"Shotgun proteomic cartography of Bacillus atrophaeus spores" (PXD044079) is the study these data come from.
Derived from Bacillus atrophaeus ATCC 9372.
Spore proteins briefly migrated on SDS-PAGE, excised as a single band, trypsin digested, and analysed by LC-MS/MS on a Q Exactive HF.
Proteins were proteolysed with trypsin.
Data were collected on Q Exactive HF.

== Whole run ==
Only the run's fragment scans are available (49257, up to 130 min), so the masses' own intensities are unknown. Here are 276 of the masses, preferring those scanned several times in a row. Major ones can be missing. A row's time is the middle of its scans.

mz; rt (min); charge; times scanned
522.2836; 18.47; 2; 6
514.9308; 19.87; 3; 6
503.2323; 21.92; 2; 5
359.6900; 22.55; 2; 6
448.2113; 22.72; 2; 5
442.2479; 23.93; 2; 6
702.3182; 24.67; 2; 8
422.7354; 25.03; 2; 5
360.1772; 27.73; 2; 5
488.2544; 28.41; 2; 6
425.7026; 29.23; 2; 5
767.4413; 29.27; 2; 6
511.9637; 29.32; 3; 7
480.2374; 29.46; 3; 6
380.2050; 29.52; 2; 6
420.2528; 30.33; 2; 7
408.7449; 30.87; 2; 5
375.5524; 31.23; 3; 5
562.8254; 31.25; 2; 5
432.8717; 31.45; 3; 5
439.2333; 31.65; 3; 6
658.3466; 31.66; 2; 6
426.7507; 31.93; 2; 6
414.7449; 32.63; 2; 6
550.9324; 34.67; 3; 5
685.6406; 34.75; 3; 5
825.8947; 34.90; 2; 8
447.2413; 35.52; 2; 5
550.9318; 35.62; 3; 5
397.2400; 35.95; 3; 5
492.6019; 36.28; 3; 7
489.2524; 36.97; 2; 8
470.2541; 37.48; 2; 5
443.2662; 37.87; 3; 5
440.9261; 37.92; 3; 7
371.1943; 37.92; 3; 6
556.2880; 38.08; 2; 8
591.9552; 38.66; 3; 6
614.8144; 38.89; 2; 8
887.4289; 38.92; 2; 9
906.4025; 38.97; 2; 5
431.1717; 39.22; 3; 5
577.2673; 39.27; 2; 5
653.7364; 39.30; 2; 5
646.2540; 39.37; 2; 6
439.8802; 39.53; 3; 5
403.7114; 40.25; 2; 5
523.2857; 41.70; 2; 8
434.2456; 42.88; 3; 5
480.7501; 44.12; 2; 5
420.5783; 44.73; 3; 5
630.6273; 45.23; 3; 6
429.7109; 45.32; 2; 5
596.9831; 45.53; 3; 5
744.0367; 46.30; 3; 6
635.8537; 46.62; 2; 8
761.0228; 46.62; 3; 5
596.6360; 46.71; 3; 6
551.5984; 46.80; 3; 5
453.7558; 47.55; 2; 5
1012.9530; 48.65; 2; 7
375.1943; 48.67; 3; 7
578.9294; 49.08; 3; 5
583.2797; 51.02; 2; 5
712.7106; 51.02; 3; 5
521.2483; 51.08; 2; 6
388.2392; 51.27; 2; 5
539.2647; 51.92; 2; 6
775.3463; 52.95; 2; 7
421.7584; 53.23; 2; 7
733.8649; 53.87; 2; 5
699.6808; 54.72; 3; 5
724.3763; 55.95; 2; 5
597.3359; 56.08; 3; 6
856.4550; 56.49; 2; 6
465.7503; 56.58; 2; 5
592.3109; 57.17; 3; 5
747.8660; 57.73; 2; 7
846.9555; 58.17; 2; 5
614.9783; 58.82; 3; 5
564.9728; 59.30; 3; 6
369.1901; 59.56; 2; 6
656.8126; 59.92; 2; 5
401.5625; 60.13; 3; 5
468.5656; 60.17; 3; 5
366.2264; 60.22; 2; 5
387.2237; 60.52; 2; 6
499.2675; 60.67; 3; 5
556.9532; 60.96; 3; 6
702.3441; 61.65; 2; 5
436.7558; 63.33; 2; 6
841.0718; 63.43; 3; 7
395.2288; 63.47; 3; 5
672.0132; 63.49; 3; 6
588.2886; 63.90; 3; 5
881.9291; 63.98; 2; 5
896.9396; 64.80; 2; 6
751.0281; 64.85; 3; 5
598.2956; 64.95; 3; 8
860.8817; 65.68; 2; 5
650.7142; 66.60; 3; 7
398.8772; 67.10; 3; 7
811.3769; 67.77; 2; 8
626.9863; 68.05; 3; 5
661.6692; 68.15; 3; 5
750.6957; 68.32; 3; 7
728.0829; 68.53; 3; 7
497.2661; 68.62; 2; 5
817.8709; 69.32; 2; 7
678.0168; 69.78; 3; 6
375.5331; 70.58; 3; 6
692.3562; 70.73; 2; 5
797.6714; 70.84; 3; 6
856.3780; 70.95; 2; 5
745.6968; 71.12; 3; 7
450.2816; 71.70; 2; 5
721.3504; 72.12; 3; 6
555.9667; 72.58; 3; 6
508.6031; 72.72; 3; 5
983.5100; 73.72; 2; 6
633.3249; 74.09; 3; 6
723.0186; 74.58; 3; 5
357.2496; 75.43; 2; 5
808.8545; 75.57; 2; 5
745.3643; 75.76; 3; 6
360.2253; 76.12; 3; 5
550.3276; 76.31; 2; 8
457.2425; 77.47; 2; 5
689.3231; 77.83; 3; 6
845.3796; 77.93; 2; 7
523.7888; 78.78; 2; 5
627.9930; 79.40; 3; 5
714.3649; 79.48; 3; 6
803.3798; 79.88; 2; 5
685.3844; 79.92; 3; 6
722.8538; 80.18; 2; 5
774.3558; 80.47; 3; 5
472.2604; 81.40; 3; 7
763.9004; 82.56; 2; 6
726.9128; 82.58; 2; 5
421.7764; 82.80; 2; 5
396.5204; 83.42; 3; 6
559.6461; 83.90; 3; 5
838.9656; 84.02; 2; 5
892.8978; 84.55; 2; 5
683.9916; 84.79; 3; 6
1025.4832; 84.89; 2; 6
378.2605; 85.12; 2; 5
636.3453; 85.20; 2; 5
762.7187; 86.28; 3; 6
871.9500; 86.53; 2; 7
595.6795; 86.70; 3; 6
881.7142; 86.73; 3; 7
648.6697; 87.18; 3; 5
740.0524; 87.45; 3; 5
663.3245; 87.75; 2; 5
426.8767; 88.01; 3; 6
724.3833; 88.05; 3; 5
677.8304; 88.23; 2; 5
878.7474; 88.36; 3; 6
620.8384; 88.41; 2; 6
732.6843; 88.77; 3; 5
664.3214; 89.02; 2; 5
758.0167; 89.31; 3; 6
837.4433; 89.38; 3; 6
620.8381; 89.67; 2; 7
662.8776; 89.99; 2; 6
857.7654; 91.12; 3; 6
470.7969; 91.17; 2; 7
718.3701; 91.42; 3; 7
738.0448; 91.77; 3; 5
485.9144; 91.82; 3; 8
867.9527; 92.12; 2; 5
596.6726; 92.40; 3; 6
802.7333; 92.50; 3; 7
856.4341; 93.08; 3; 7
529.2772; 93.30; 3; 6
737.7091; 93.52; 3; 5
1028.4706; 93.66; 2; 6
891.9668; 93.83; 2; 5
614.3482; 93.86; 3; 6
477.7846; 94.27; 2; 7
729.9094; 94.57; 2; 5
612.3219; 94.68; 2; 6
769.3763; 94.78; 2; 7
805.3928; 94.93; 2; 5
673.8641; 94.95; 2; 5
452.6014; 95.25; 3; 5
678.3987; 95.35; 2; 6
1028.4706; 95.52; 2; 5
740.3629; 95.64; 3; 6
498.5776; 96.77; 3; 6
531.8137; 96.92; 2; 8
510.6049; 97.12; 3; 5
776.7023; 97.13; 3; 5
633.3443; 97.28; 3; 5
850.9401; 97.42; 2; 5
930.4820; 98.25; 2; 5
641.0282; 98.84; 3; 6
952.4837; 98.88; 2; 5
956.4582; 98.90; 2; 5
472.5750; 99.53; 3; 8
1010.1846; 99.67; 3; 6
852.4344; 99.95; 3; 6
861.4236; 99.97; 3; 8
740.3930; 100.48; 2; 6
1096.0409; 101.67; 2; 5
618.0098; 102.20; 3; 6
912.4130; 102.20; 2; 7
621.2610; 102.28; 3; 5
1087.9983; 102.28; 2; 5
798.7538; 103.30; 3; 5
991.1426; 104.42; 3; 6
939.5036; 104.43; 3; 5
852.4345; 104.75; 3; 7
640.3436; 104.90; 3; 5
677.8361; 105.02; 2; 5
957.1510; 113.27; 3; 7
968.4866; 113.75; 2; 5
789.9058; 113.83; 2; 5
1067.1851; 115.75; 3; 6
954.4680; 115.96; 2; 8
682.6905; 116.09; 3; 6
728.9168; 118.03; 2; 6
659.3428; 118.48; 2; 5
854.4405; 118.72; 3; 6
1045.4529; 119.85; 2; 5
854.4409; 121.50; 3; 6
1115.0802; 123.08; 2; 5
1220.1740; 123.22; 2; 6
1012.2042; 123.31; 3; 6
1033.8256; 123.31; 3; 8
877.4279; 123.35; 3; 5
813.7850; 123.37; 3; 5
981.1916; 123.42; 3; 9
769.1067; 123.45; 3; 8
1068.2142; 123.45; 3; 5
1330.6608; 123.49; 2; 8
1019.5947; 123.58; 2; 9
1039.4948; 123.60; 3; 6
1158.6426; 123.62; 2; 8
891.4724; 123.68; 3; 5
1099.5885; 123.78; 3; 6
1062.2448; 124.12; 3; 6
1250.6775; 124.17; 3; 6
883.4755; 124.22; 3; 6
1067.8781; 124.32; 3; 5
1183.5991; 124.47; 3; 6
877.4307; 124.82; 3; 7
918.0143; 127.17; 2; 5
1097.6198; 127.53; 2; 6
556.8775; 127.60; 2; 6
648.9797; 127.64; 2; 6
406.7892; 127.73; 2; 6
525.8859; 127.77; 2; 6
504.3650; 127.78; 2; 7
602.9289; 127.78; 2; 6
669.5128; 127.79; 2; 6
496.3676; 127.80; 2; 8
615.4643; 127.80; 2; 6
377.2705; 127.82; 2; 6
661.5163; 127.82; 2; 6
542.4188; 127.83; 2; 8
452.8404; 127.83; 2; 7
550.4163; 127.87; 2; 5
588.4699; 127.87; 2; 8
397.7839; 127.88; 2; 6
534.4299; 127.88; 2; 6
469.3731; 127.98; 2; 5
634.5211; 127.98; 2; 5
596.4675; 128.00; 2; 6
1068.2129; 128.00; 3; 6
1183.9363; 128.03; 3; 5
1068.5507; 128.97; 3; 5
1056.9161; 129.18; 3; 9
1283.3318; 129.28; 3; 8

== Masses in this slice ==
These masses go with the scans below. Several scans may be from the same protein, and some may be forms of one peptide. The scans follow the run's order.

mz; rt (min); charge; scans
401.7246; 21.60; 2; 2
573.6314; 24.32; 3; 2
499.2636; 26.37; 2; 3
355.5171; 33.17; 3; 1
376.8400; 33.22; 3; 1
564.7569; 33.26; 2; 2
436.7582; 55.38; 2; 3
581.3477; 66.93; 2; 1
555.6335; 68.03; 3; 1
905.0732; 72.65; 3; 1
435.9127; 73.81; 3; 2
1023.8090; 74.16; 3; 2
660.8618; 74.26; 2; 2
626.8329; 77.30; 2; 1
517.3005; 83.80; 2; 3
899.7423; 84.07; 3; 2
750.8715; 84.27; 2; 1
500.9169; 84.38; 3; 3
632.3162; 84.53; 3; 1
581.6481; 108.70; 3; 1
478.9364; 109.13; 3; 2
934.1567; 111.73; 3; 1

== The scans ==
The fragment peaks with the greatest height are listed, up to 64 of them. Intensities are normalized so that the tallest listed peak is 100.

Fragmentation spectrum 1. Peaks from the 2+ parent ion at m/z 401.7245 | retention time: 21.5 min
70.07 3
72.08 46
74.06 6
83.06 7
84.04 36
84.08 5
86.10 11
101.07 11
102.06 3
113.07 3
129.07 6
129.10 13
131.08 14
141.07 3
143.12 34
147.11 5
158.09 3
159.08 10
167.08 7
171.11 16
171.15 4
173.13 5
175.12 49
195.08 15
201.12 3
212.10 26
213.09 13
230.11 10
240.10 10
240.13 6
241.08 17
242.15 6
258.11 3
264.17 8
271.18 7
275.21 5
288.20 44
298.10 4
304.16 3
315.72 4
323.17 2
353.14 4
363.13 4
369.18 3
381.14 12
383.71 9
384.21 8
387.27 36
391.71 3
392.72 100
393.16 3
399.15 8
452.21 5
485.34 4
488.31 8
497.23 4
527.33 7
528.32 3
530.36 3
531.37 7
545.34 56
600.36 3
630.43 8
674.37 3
Peak assignments: 72.08 = immonium V; 74.06 = immonium T; 84.04 = immonium E-H2O; 86.10 = immonium L/I; 101.07 = a1; 102.06 = immonium E; 131.08 = int(GT-CO); 141.07 = int(GT-H2O); 158.09 = y1-NH3; 159.08 = int(GT); 173.13 = int(TV-CO); 175.12 = y1; 201.12 = int(TV); 230.11 = a2; 240.10 = b2-H2O; 241.08 = b2-NH3; 258.11 = b2; 264.17 = y5-H2O^2+; 271.18 = y2-NH3; 288.20 = y2; 298.10 = b3-NH3; 387.27 = y3; 392.72 = precursor-H2O^2+; 399.15 = b4-NH3; 488.31 = y4; 497.23 = b5-H2O; 527.33 = y5-H2O; 545.34 = y5
First choice: QEGTVIR, 99%

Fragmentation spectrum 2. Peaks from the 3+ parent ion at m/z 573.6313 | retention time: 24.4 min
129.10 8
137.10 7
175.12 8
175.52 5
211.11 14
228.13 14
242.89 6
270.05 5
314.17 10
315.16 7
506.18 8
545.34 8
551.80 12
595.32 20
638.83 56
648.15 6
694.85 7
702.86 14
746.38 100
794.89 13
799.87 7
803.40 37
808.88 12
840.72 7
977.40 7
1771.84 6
Peak assignments: 175.12 = y1; 211.11 = b2-NH3; 228.13 = b2; 315.16 = b3; 545.34 = y5; 551.80 = y10^2+; 595.32 = y11^2+; 638.83 = y12^2+; 702.86 = y13^2+; 746.38 = y14^2+; 794.89 = y15-NH3^2+; 803.40 = y15^2+
First choice: LNSQSSGSRQEGTVIR, 99%

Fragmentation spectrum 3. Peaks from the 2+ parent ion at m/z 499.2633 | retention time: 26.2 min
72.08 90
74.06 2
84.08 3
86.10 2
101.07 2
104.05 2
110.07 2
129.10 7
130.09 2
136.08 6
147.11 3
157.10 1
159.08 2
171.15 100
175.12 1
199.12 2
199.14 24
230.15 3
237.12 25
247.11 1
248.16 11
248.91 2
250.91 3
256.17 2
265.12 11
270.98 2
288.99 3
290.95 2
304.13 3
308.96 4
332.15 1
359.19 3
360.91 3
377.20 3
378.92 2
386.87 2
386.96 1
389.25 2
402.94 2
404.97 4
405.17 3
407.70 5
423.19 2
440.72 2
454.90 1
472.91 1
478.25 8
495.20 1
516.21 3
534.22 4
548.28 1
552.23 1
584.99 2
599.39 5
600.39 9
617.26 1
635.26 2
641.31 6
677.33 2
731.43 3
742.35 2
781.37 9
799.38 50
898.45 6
Peak assignments: 72.08 = immonium V; 74.06 = immonium T; 84.08 = immonium K-NH3; 129.10 = y1-H2O; 130.09 = y1-NH3; 136.08 = immonium Y; 147.11 = y1; 157.10 = int(VG); 159.08 = int(GT); 171.15 = a2; 199.14 = b2; 230.15 = y2-H2O; 237.12 = int(TY-CO); 247.11 = int(TY-H2O); 248.16 = y2; 256.17 = b3; 265.12 = int(TY); 332.15 = int(TET); 359.19 = y3-H2O; 377.20 = y3; 423.19 = int(GTYT); 440.72 = y8-H2O^2+; 478.25 = y4; 641.31 = y5; 742.35 = y6; 781.37 = y7-H2O; 799.38 = y7; 898.45 = y8
First choice: VVGTYTETK, 99%

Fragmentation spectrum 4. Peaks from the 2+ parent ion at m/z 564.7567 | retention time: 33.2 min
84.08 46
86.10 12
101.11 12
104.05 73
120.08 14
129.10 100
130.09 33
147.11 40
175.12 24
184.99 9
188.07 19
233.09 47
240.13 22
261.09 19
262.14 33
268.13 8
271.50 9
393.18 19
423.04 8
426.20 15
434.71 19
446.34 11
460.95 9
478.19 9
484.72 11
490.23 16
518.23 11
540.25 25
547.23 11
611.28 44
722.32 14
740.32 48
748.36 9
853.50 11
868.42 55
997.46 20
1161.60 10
Peak assignments: 84.08 = immonium K-NH3; 101.11 = immonium K; 104.05 = immonium M; 120.08 = immonium F; 129.10 = y1-H2O; 130.09 = y1-NH3; 147.11 = y1; 233.09 = a2; 261.09 = b2; 262.14 = y2; 393.18 = y3; 426.20 = y7-NH3^2+; 434.71 = y7^2+; 490.23 = y8-H2O^2+; 518.23 = b4; 540.25 = y4; 611.28 = y5; 722.32 = y6-H2O; 740.32 = y6; 868.42 = y7; 997.46 = y8
First choice: MEKEAFMDK, 99%

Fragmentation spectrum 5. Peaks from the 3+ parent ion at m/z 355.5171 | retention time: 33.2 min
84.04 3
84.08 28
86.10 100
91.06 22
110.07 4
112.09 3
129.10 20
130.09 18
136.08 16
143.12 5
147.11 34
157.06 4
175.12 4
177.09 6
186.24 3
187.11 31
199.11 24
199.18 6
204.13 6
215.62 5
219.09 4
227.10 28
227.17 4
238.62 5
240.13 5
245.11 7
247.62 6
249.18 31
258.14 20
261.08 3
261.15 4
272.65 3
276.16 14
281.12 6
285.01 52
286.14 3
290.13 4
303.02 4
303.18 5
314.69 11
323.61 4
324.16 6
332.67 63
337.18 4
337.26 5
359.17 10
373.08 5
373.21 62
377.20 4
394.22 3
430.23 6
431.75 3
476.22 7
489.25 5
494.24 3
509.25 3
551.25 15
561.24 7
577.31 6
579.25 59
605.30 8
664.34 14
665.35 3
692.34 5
Peak assignments: 84.04 = immonium E-H2O; 84.08 = immonium K-NH3; 86.10 = immonium L/I; 112.09 = immonium R-NH3; 129.10 = y1-H2O; 130.09 = y1-NH3; 136.08 = immonium Y; 147.11 = y1; 187.11 = y3^2+; 199.11 = int(PE-CO); 227.10 = int(PE); 258.14 = y2-H2O; 276.16 = y2; 281.12 = b5-H2O^2+; 290.13 = b5^2+; 359.17 = b3; 373.21 = y3; 377.20 = int(RYG); 431.75 = y7^2+; 489.25 = y8^2+; 551.25 = a5; 561.24 = b5-H2O; 579.25 = b5; 664.34 = a6; 692.34 = b6
First choice: SDRYGLPEK, 99%

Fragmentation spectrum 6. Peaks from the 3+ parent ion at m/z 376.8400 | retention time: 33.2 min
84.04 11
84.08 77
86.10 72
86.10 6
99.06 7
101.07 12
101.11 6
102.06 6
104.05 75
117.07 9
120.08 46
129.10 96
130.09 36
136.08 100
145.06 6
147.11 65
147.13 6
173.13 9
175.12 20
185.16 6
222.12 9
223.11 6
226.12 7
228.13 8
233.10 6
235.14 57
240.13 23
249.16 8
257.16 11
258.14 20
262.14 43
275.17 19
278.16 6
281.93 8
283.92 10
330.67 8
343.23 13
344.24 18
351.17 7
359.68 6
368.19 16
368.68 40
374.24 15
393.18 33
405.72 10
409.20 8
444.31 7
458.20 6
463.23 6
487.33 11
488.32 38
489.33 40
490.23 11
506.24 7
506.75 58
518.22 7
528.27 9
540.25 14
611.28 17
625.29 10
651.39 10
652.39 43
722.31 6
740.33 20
The same neutral mass as scan 4, in a different charge state and at about the same time. Shared peaks include that scan's b4, y1, y2, y3, y4, y5 and y6.
Peak assignments: 84.04 = immonium E-H2O; 84.08 = immonium K-NH3; 101.11 = immonium K; 102.06 = immonium E; 104.05 = immonium M; 120.08 = immonium F; 129.10 = y1-H2O; 130.09 = y1-NH3; 147.11 = y1; 233.10 = a2; 262.14 = y2; 393.18 = y3; 490.23 = y8-H2O^2+; 518.22 = b4; 540.25 = y4; 611.28 = y5; 740.33 = y6
First choice: MEKEAFMDK, 99%

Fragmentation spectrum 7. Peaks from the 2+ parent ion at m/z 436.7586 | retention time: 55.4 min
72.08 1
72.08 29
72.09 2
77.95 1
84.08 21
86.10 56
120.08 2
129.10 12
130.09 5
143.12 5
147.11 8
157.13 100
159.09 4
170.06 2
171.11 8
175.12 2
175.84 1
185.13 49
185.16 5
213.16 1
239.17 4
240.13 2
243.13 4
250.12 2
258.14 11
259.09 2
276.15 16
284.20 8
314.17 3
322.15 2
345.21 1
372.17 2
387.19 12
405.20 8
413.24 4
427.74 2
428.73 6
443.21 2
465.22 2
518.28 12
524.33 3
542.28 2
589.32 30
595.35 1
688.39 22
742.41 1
Peak assignments: 72.08 = immonium V; 84.08 = immonium K-NH3; 86.10 = immonium L/I; 129.10 = y1-H2O; 130.09 = y1-NH3; 143.12 = int(VA-CO); 147.11 = y1; 157.13 = a2; 171.11 = int(VA); 185.13 = b2; 185.16 = int(LV-CO); 213.16 = int(LV); 243.13 = int(LE); 258.14 = y2-H2O; 259.09 = int(EE); 276.15 = y2; 284.20 = b3; 314.17 = int(ALE); 387.19 = y3-H2O; 405.20 = y3; 413.24 = int(VALE); 443.21 = int(ALEE); 518.28 = y4; 589.32 = y5; 688.39 = y6
First choice: ALVALEEK, 99%

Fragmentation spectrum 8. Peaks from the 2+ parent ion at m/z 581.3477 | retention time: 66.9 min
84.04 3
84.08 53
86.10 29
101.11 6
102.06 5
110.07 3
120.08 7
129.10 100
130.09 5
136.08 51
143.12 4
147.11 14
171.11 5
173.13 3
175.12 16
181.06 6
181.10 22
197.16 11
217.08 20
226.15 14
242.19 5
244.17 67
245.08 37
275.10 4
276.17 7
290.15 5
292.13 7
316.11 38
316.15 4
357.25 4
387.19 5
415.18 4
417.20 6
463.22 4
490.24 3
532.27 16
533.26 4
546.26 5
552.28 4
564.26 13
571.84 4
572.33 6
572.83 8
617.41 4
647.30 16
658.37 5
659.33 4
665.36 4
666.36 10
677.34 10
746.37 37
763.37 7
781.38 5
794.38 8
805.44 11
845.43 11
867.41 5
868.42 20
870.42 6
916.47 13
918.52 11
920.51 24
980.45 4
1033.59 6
Peak assignments: 84.08 = immonium K-NH3; 86.10 = immonium L/I; 101.11 = a1; 120.08 = immonium F; 129.10 = y1-H2O; 130.09 = y1-NH3; 147.11 = y1; 226.15 = y2-H2O; 242.19 = b2; 244.17 = y2; 316.15 = int(SDI); 357.25 = y3; 417.20 = int(ITSD); 463.22 = int(SDIF); 572.33 = precursor-H2O^2+; 572.83 = precursor-NH3^2+; 617.41 = y5; 658.37 = b6; 805.44 = b7; 918.52 = b8; 920.51 = y8; 1033.59 = y9
First choice: KITSDIFIPK, 99%

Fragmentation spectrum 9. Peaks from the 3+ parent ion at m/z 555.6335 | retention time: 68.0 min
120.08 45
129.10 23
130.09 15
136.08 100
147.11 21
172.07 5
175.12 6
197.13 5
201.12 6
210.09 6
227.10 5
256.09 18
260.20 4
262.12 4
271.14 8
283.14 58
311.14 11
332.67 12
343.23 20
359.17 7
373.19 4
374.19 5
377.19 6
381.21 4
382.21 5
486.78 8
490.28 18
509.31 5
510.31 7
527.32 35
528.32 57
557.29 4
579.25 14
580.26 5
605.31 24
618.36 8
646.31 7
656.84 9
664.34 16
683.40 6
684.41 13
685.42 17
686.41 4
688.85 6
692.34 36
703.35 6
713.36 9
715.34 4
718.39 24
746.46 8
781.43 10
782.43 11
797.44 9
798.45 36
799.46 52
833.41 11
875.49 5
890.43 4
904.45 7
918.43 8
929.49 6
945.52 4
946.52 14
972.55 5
Peak assignments: 129.10 = y1-H2O; 130.09 = y1-NH3; 136.08 = immonium Y; 147.11 = y1; 260.20 = y2; 359.17 = int(MNL); 377.19 = int(RYG); 486.78 = y8^2+; 579.25 = b5; 618.36 = y5; 646.31 = b11^2+; 664.34 = a6; 692.34 = b6; 713.36 = int(PEKMNL); 746.46 = y6; 875.49 = y7; 890.43 = a8; 918.43 = b8; 972.55 = y8
First choice: SDRYGLPEKMNLIK with an M+1 precursor, 99%

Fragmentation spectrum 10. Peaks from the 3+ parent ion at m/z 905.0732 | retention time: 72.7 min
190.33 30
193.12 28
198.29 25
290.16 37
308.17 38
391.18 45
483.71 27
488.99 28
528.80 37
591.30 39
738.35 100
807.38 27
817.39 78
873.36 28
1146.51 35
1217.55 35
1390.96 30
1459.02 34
Peak assignments: 290.16 = b3-H2O; 308.17 = b3; 391.18 = y3; 591.30 = b6; 738.35 = b7; 817.39 = y7; 1146.51 = y10; 1217.55 = y11
First choice: HGLPGEFPGEAM[Oxidation]EQANNTPDTIDEK, 90%

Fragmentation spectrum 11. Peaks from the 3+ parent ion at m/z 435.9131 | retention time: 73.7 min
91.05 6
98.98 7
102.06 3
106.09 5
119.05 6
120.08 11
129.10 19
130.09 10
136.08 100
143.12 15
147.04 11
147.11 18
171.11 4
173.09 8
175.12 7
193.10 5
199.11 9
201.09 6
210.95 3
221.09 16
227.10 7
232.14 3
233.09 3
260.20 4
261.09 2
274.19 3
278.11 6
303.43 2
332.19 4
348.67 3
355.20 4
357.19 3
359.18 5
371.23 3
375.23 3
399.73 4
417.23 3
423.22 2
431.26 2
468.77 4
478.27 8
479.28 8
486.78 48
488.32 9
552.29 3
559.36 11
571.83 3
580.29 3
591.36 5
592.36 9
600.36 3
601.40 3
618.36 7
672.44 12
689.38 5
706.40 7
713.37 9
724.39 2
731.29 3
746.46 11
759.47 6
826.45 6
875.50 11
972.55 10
Peak assignments: 102.06 = immonium E; 129.10 = y1-H2O; 130.09 = y1-NH3; 136.08 = immonium Y; 143.12 = int(GL-CO); 147.11 = y1; 171.11 = int(GL); 193.10 = a2; 199.11 = int(PE-CO); 221.09 = b2; 227.10 = int(PE); 260.20 = y2; 355.20 = int(PEK); 359.18 = int(MNL); 486.78 = y8^2+; 571.83 = y10^2+; 618.36 = y5; 713.37 = int(PEKMNL); 746.46 = y6; 875.50 = y7; 972.55 = y8
First choice: YGLPEKMNLIK, 99%

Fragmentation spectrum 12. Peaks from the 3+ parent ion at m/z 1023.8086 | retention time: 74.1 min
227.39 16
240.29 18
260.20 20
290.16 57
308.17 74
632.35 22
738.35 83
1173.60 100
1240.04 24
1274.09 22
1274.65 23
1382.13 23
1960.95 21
Compared with scan 10, the neutral mass is about 356.21 Da heavier. Shared peaks include scan 10's b3 and b7. Shifted by that mass: that scan's y7 to 1173.60 (y10 here).
Peak assignments: 260.20 = y2; 290.16 = b3-H2O; 308.17 = b3; 632.35 = y5; 738.35 = b7; 1173.60 = y10; 1274.65 = y11
First choice: HGLPGEFPGEAM[Oxidation]EQANNTPDTIDEKDLK, 60% or anything else, 40%

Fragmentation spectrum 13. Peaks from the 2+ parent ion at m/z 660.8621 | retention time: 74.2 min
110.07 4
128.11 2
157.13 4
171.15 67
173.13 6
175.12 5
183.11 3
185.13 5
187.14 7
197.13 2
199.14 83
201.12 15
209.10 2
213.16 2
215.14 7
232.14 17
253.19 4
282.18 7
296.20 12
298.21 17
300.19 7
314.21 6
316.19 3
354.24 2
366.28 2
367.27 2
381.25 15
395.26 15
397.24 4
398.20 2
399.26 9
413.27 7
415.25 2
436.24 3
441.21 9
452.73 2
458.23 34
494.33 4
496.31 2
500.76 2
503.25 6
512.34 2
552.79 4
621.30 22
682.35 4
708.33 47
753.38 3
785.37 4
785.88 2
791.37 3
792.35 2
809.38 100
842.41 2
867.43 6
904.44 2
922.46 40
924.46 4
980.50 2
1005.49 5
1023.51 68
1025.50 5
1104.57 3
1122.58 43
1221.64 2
Peak assignments: 171.15 = a2; 173.13 = int(VT-CO); 175.12 = y1; 183.11 = int(VT-H2O); 187.14 = int(TL-CO); 197.13 = int(TL-H2O); 199.14 = b2; 201.12 = int(VT); 215.14 = int(TL); 232.14 = y2; 282.18 = int(VVT-H2O); 296.20 = int(VTL-H2O); 298.21 = b3; 300.19 = int(VVT); 314.21 = int(VTL); 316.19 = int(TLT); 381.25 = b4-H2O; 399.26 = b4; 413.27 = int(VVTL); 415.25 = int(VTLT); 441.21 = y4-NH3; 452.73 = y8-H2O^2+; 458.23 = y4; 494.33 = b5-H2O; 503.25 = y9-H2O^2+; 512.34 = b5; 552.79 = y10-H2O^2+; 621.30 = y5; 708.33 = y6; 791.37 = y7-H2O; 792.35 = y7-NH3; 809.38 = y7; 904.44 = y8-H2O; 922.46 = y8; 1005.49 = y9-H2O; 1023.51 = y9; 1104.57 = y10-H2O; 1122.58 = y10; 1221.64 = y11
First choice: VVVTLTSYPEGR, 99%

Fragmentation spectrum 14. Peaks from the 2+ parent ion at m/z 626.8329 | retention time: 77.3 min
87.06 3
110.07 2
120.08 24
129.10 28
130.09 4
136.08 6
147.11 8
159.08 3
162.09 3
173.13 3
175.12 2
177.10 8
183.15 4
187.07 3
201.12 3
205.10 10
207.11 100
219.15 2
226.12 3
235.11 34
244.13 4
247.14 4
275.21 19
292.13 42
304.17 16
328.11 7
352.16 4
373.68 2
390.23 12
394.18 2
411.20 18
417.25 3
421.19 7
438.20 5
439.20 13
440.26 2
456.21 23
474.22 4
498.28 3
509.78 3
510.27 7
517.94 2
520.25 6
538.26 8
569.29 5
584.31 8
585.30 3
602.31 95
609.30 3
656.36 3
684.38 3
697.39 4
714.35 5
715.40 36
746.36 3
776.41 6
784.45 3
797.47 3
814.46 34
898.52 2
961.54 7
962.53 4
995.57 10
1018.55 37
Peak assignments: 120.08 = immonium F; 129.10 = y1-H2O; 130.09 = y1-NH3; 147.11 = y1; 177.10 = int(FG-CO); 205.10 = int(FG); 207.11 = a2; 219.15 = int(FV-CO); 235.11 = b2; 244.13 = int(DK); 247.14 = int(FV); 275.21 = y2; 292.13 = b3; 304.17 = int(GFV); 328.11 = int(PDD); 352.16 = int(FGF); 390.23 = y3; 411.20 = a4; 417.25 = int(GFVI); 421.19 = b4-H2O; 439.20 = b4; 456.21 = int(PDDK); 509.78 = y9^2+; 510.27 = a5; 520.25 = b5-H2O; 538.26 = b5; 584.31 = y5-H2O; 602.31 = y5; 697.39 = y6-H2O; 715.40 = y6; 814.46 = y7; 961.54 = y8; 1018.55 = y9
First choice: SFGFVIPDDKK, 99%

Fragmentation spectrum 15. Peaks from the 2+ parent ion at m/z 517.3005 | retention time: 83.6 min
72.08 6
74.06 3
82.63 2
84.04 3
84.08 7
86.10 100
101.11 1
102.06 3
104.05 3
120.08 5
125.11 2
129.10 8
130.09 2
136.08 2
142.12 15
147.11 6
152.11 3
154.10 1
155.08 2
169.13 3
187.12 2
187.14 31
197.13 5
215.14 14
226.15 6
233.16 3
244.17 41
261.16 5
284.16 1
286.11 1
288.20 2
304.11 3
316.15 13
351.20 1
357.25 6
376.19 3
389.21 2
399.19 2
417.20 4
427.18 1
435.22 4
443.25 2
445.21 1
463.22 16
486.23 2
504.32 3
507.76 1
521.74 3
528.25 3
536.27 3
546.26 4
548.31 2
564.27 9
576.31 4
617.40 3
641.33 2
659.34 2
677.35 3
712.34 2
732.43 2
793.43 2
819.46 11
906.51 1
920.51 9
Against scan 8, this peptide measures about 128.09 Da lighter. Recurring here: that scan's y1, y2, y3, y5 and y8. Shifted by that mass: scan 8's b7 to 677.35 (b6 here).
Peak assignments: 74.06 = immonium T; 84.08 = immonium K-NH3; 86.10 = immonium L/I; 101.11 = immonium K; 120.08 = immonium F; 129.10 = y1-H2O; 130.09 = y1-NH3; 147.11 = y1; 187.14 = a2; 197.13 = b2-H2O; 215.14 = b2; 226.15 = y2-H2O; 233.16 = int(IF-CO); 244.17 = y2; 261.16 = int(IF); 284.16 = b3-H2O; 304.11 = int(TSD); 316.15 = int(SDI); 357.25 = y3; 376.19 = int(DIF); 389.21 = a4; 399.19 = b4-H2O; 417.20 = b4; 463.22 = int(SDIF); 504.32 = y4; 617.40 = y5; 659.34 = b6-H2O; 677.35 = b6; 732.43 = y6; 819.46 = y7; 920.51 = y8
First choice: ITSDIFIPK, 99%

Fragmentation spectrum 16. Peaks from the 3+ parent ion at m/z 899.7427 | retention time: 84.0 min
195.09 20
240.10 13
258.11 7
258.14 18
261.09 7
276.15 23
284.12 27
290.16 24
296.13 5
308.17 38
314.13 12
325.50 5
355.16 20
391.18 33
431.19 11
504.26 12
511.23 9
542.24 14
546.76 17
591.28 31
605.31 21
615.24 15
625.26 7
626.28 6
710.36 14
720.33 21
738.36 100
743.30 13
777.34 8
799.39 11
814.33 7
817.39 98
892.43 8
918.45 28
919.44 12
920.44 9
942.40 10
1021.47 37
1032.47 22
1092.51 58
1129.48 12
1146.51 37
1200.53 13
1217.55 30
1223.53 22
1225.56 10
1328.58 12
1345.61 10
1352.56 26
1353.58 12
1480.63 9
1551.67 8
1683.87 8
Compared with scan 10, this peptide measures about 15.99 Da lighter. The peaks in common include that scan's b3, b6, b7, y3, y7, y10 and y11.
Peak assignments: 195.09 = b2; 240.10 = int(EQ-H2O); 258.11 = int(EQ); 258.14 = y2-H2O; 261.09 = int(ME); 276.15 = y2; 284.12 = int(PGE); 290.16 = b3-H2O; 308.17 = b3; 314.13 = int(TPD); 355.16 = int(PGEA); 391.18 = y3; 504.26 = y4; 511.23 = b10^2+; 542.24 = int(PDTID); 546.76 = b11^2+; 591.28 = b6; 605.31 = y5; 615.24 = int(PGEAME); 710.36 = a7; 720.33 = y6; 738.36 = b7; 799.39 = y7-H2O; 817.39 = y7; 892.43 = b9; 918.45 = y8; 1021.47 = b10; 1032.47 = y9; 1092.51 = b11; 1129.48 = y10-NH3; 1146.51 = y10; 1200.53 = y11-NH3; 1217.55 = y11; 1223.53 = b12; 1328.58 = y12-NH3; 1345.61 = y12; 1352.56 = b13; 1480.63 = b14; 1551.67 = b15
First choice: HGLPGEFPGEAMEQANNTPDTIDEK, 99%

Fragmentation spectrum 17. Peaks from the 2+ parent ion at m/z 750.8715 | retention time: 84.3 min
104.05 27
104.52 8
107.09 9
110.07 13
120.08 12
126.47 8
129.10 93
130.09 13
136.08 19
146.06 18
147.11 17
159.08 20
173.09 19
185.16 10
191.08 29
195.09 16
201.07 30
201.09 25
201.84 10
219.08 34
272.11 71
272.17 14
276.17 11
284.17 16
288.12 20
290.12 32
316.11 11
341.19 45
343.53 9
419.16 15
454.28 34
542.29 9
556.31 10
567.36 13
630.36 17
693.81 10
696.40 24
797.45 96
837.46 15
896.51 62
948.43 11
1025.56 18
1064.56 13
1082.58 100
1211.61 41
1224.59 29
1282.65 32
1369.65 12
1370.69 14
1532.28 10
Peak assignments: 104.05 = immonium M; 110.07 = immonium H; 129.10 = y1-H2O; 130.09 = y1-NH3; 147.11 = y1; 159.08 = int(SA); 173.09 = int(AE-CO); 191.08 = a2; 195.09 = int(GH); 201.07 = b2-H2O; 201.09 = int(AE); 219.08 = b2; 272.11 = b3-H2O; 284.17 = y2; 288.12 = int(SAE); 290.12 = b3; 316.11 = int(EGE); 341.19 = y3; 419.16 = b4; 454.28 = y4; 567.36 = y5; 696.40 = y6; 797.45 = y7; 896.51 = y8; 1025.56 = y9; 1064.56 = y10-H2O; 1082.58 = y10; 1211.61 = y11; 1282.65 = y12
First choice: MSAEGEVTEILGHK, 99%

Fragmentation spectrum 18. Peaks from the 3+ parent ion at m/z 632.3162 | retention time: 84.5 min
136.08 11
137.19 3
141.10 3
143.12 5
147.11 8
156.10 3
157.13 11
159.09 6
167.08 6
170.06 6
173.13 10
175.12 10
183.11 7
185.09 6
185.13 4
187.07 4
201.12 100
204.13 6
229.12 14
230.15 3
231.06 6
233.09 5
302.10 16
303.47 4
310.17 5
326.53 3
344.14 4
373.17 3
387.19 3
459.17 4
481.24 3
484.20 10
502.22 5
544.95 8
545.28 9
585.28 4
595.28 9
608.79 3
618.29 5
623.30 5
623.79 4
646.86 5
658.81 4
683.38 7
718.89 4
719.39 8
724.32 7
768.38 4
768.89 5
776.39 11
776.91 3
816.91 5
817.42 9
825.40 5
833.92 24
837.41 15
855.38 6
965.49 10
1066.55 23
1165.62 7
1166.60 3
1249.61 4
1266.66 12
Peak assignments: 136.08 = immonium Y; 147.11 = y1; 187.07 = int(DA); 201.12 = a2; 229.12 = b2; 230.15 = int(TK); 231.06 = int(DD); 302.10 = int(DDA); 310.17 = y2; 344.14 = b3; 387.19 = int(DAVT); 459.17 = b4; 481.24 = y4; 595.28 = y5; 683.38 = y12^2+; 718.89 = y13^2+; 724.32 = y6; 776.39 = y14^2+; 825.40 = y15-NH3^2+; 833.92 = y15^2+; 837.41 = y7; 965.49 = y8; 1066.55 = y9; 1165.62 = y10; 1266.66 = y11
First choice: DLDDAVTVTKLENGNYK, 99%

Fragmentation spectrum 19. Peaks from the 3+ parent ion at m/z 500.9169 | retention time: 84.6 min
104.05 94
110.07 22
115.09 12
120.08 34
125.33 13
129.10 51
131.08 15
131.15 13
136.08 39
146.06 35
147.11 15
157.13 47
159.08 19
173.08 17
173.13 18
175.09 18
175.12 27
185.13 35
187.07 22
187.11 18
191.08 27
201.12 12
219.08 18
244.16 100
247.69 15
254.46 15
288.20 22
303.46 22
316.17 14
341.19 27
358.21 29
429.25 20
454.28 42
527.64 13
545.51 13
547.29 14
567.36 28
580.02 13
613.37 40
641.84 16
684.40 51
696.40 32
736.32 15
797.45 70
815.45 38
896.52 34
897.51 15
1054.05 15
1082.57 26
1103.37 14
Same neutral mass as scan 17, in a different charge state and at about the same time. Shared peaks include scan 17's y1, y3, y4, y5, y6, y7, y8 and y10.
Peak assignments: 104.05 = immonium M; 110.07 = immonium H; 129.10 = y1-H2O; 147.11 = y1; 191.08 = a2; 219.08 = b2; 341.19 = y3; 454.28 = y4; 567.36 = y5; 641.84 = y12^2+; 696.40 = y6; 797.45 = y7; 896.52 = y8; 1082.57 = y10
First choice: MSAEGEVTEILGHK, 99%

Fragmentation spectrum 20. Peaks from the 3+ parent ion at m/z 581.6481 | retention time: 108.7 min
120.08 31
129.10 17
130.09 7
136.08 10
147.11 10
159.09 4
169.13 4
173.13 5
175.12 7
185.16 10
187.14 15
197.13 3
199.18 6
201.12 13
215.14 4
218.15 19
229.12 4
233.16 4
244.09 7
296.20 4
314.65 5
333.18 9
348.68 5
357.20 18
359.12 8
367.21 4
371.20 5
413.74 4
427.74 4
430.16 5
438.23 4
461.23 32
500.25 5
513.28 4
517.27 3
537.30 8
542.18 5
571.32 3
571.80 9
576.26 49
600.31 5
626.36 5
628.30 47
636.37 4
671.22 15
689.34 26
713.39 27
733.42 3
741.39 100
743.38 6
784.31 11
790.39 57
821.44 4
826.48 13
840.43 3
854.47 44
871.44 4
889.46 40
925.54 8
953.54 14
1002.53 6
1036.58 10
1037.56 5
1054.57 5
Peak assignments: 129.10 = y1-H2O; 130.09 = y1-NH3; 147.11 = y1; 187.14 = int(TI-CO); 197.13 = int(TI-H2O); 201.12 = a2; 215.14 = int(TI); 218.15 = y2; 229.12 = b2; 244.09 = int(DQ); 314.65 = b5^2+; 333.18 = y3; 359.12 = int(DGAD); 371.20 = b6^2+; 427.74 = b7^2+; 461.23 = y5; 500.25 = b4; 513.28 = int(LRDQ); 576.26 = y6; 600.31 = a5; 628.30 = b5; 689.34 = y7; 713.39 = a6; 741.39 = b6; 790.39 = y8; 826.48 = a7; 854.47 = b7; 889.46 = y9; 925.54 = a8; 953.54 = b8; 1002.53 = y10; 1036.58 = b9-H2O; 1037.56 = b9-NH3; 1054.57 = b9
First choice: DLRDQIIVTIDGADAK, 99%

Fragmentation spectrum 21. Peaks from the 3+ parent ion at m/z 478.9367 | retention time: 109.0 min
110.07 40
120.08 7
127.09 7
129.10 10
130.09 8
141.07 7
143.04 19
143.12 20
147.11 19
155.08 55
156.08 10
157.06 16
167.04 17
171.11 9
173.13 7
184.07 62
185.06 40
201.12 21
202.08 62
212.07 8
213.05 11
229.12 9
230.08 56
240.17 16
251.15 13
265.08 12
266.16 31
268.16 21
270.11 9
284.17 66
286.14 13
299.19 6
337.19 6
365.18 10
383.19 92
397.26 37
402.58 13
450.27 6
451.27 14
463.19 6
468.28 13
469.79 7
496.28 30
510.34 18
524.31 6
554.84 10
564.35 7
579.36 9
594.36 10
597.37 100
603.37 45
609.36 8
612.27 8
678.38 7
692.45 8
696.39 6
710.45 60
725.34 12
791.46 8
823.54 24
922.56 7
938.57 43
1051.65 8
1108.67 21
Peak assignments: 110.07 = immonium H; 127.09 = int(PG-CO); 129.10 = y1-H2O; 130.09 = y1-NH3; 143.12 = int(GI-CO); 147.11 = y1; 155.08 = int(PG); 171.11 = int(GI); 173.13 = int(LS-CO); 201.12 = int(LS); 202.08 = a2; 212.07 = b2-H2O; 213.05 = b2-NH3; 229.12 = int(ID); 230.08 = b2; 251.15 = int(IH); 266.16 = y2-H2O; 268.16 = int(PGI); 270.11 = int(DPG); 284.17 = y2; 286.14 = int(GID); 299.19 = y5^2+; 383.19 = int(DPGI); 397.26 = y3; 402.58 = y11^3+; 451.27 = int(SIIH); 469.79 = y8^2+; 496.28 = int(PGIDI); 510.34 = y4; 554.84 = y10^2+; 579.36 = y5-H2O; 594.36 = y11-H2O^2+; 597.37 = y5; 603.37 = y11^2+; 609.36 = int(PGIDIL); 612.27 = b6; 692.45 = y6-H2O; 710.45 = y6; 823.54 = y7; 938.57 = y8; 1051.65 = y9; 1108.67 = y10
First choice: NDPGIDILSIIHK, 99%

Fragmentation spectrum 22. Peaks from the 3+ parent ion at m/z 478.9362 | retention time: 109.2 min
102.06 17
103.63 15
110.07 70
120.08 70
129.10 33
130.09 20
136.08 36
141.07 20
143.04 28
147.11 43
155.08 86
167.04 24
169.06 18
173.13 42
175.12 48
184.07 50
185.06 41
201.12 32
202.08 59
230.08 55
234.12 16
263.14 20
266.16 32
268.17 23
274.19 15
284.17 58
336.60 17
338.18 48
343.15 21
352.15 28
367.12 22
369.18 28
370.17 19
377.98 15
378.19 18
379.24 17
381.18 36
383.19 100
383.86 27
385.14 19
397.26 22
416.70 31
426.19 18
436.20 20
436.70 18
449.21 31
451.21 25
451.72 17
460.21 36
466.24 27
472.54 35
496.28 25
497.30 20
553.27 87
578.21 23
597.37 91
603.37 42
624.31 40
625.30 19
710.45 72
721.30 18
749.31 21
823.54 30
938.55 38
Same precursor as scan 21 and at about the same time. The peaks in common include that scan's b2, y1, y2, y3, y5, y6, y7 and y11^2+.
Peak assignments: 110.07 = immonium H; 129.10 = y1-H2O; 130.09 = y1-NH3; 147.11 = y1; 202.08 = a2; 230.08 = b2; 266.16 = y2-H2O; 268.17 = int(PGI); 284.17 = y2; 367.12 = b4-NH3; 379.24 = y3-H2O; 383.19 = int(DPGI); 397.26 = y3; 496.28 = int(PGIDI); 597.37 = y5; 603.37 = y11^2+; 710.45 = y6; 823.54 = y7
First choice: NDPGIDILSIIHK, 99%

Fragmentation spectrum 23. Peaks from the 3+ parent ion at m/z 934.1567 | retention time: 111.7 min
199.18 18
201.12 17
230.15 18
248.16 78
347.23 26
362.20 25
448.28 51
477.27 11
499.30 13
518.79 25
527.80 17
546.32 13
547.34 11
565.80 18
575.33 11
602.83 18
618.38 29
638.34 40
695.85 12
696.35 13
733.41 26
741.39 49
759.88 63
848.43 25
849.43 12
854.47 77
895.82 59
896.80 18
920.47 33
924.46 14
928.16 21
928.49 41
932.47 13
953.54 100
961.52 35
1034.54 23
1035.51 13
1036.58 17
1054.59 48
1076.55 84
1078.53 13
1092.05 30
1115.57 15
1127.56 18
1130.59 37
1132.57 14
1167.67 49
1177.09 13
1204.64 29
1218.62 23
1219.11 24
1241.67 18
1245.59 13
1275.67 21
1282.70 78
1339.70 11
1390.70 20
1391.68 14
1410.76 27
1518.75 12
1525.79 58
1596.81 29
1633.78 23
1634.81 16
Compared with scan 20, the neutral mass is about 1057.53 Da heavier. The peaks in common include that scan's b6, b7, b8 and b9. Shifted by that mass: that scan's y1 to 1204.64 (y11 here), y2 to 1275.67 (y12 here), y3 to 1390.70 (y13 here), y5 to 1518.75 (y15 here), y6 to 1633.78 (y16 here).
Peak assignments: 201.12 = a2; 230.15 = y2-H2O; 248.16 = y2; 347.23 = y3; 448.28 = y4; 477.27 = b8^2+; 518.79 = b9-H2O^2+; 527.80 = b9^2+; 547.34 = y5; 575.33 = b10-H2O^2+; 602.83 = y11^2+; 618.38 = y6; 638.34 = y12^2+; 695.85 = y13^2+; 696.35 = y13^2+ isotope; 733.41 = y7; 741.39 = b6; 759.88 = y15^2+; 848.43 = y8; 854.47 = b7; 895.82 = y25^3+; 920.47 = b17^2+; 924.46 = y18^2+; 928.16 = precursor-H2O^3+; 928.49 = precursor-NH3^3+; 953.54 = b8; 961.52 = y9; 1034.54 = b19^2+; 1036.58 = b9-H2O; 1054.59 = b9; 1076.55 = y10; 1092.05 = b20^2+; 1127.56 = b21^2+; 1167.67 = b10; 1177.09 = b22^2+; 1204.64 = y11; 1218.62 = b23-H2O^2+; 1219.11 = b23-NH3^2+; 1275.67 = y12; 1282.70 = b11; 1339.70 = b12; 1390.70 = y13; 1410.76 = b13; 1518.75 = y15; 1525.79 = b14; 1596.81 = b15; 1633.78 = y16
First choice: DLRDQIIVTIDGADAKDLDDAVTVTK, 99%

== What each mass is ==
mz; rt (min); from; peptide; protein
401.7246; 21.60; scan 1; QEGTVIR; rnr
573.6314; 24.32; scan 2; LNSQSSGSRQEGTVIR; rnr
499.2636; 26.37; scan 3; VVGTYTETK; rnr
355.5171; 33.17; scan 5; SDRYGLPEK; rnr
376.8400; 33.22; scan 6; MEKEAFMDK; rnr
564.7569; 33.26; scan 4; MEKEAFMDK; rnr
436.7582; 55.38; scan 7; ALVALEEK; rnr
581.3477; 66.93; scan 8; KITSDIFIPK; rnr
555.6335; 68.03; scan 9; SDRYGLPEKMNLIK with an M+1 precursor; rnr
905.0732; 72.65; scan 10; HGLPGEFPGEAM[Oxidation]EQANNTPDTIDEK; rnr
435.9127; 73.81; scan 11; YGLPEKMNLIK; rnr
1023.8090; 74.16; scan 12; HGLPGEFPGEAM[Oxidation]EQANNTPDTIDEKDLK (uncertain); rnr, if the peptide is right
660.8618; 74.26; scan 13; VVVTLTSYPEGR; rnr
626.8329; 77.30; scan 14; SFGFVIPDDKK; rnr
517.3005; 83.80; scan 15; ITSDIFIPK; rnr
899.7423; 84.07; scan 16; HGLPGEFPGEAMEQANNTPDTIDEK; rnr
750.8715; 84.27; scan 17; MSAEGEVTEILGHK; rnr
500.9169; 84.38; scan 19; MSAEGEVTEILGHK; rnr
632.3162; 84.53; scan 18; DLDDAVTVTKLENGNYK; rnr
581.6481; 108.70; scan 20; DLRDQIIVTIDGADAK; rnr
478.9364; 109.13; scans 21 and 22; NDPGIDILSIIHK; rnr
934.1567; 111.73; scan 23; DLRDQIIVTIDGADAKDLDDAVTVTK; rnr

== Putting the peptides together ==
- Scans 1, 2, 3, 4, 5, 6, 7, 8, 9, 10, 11, 13, 14, 15, 16, 17, 18, 19, 20, 21, 22 and 23: 18 peptides of Ribonuclease R (rnr, A0ABM5M0Y5). These scans cover residues 1-9, 45-52, 60-73, 116-131, 140-168, 180-243 and 250-282 of its 779 residues. Scan 12 may belong here too.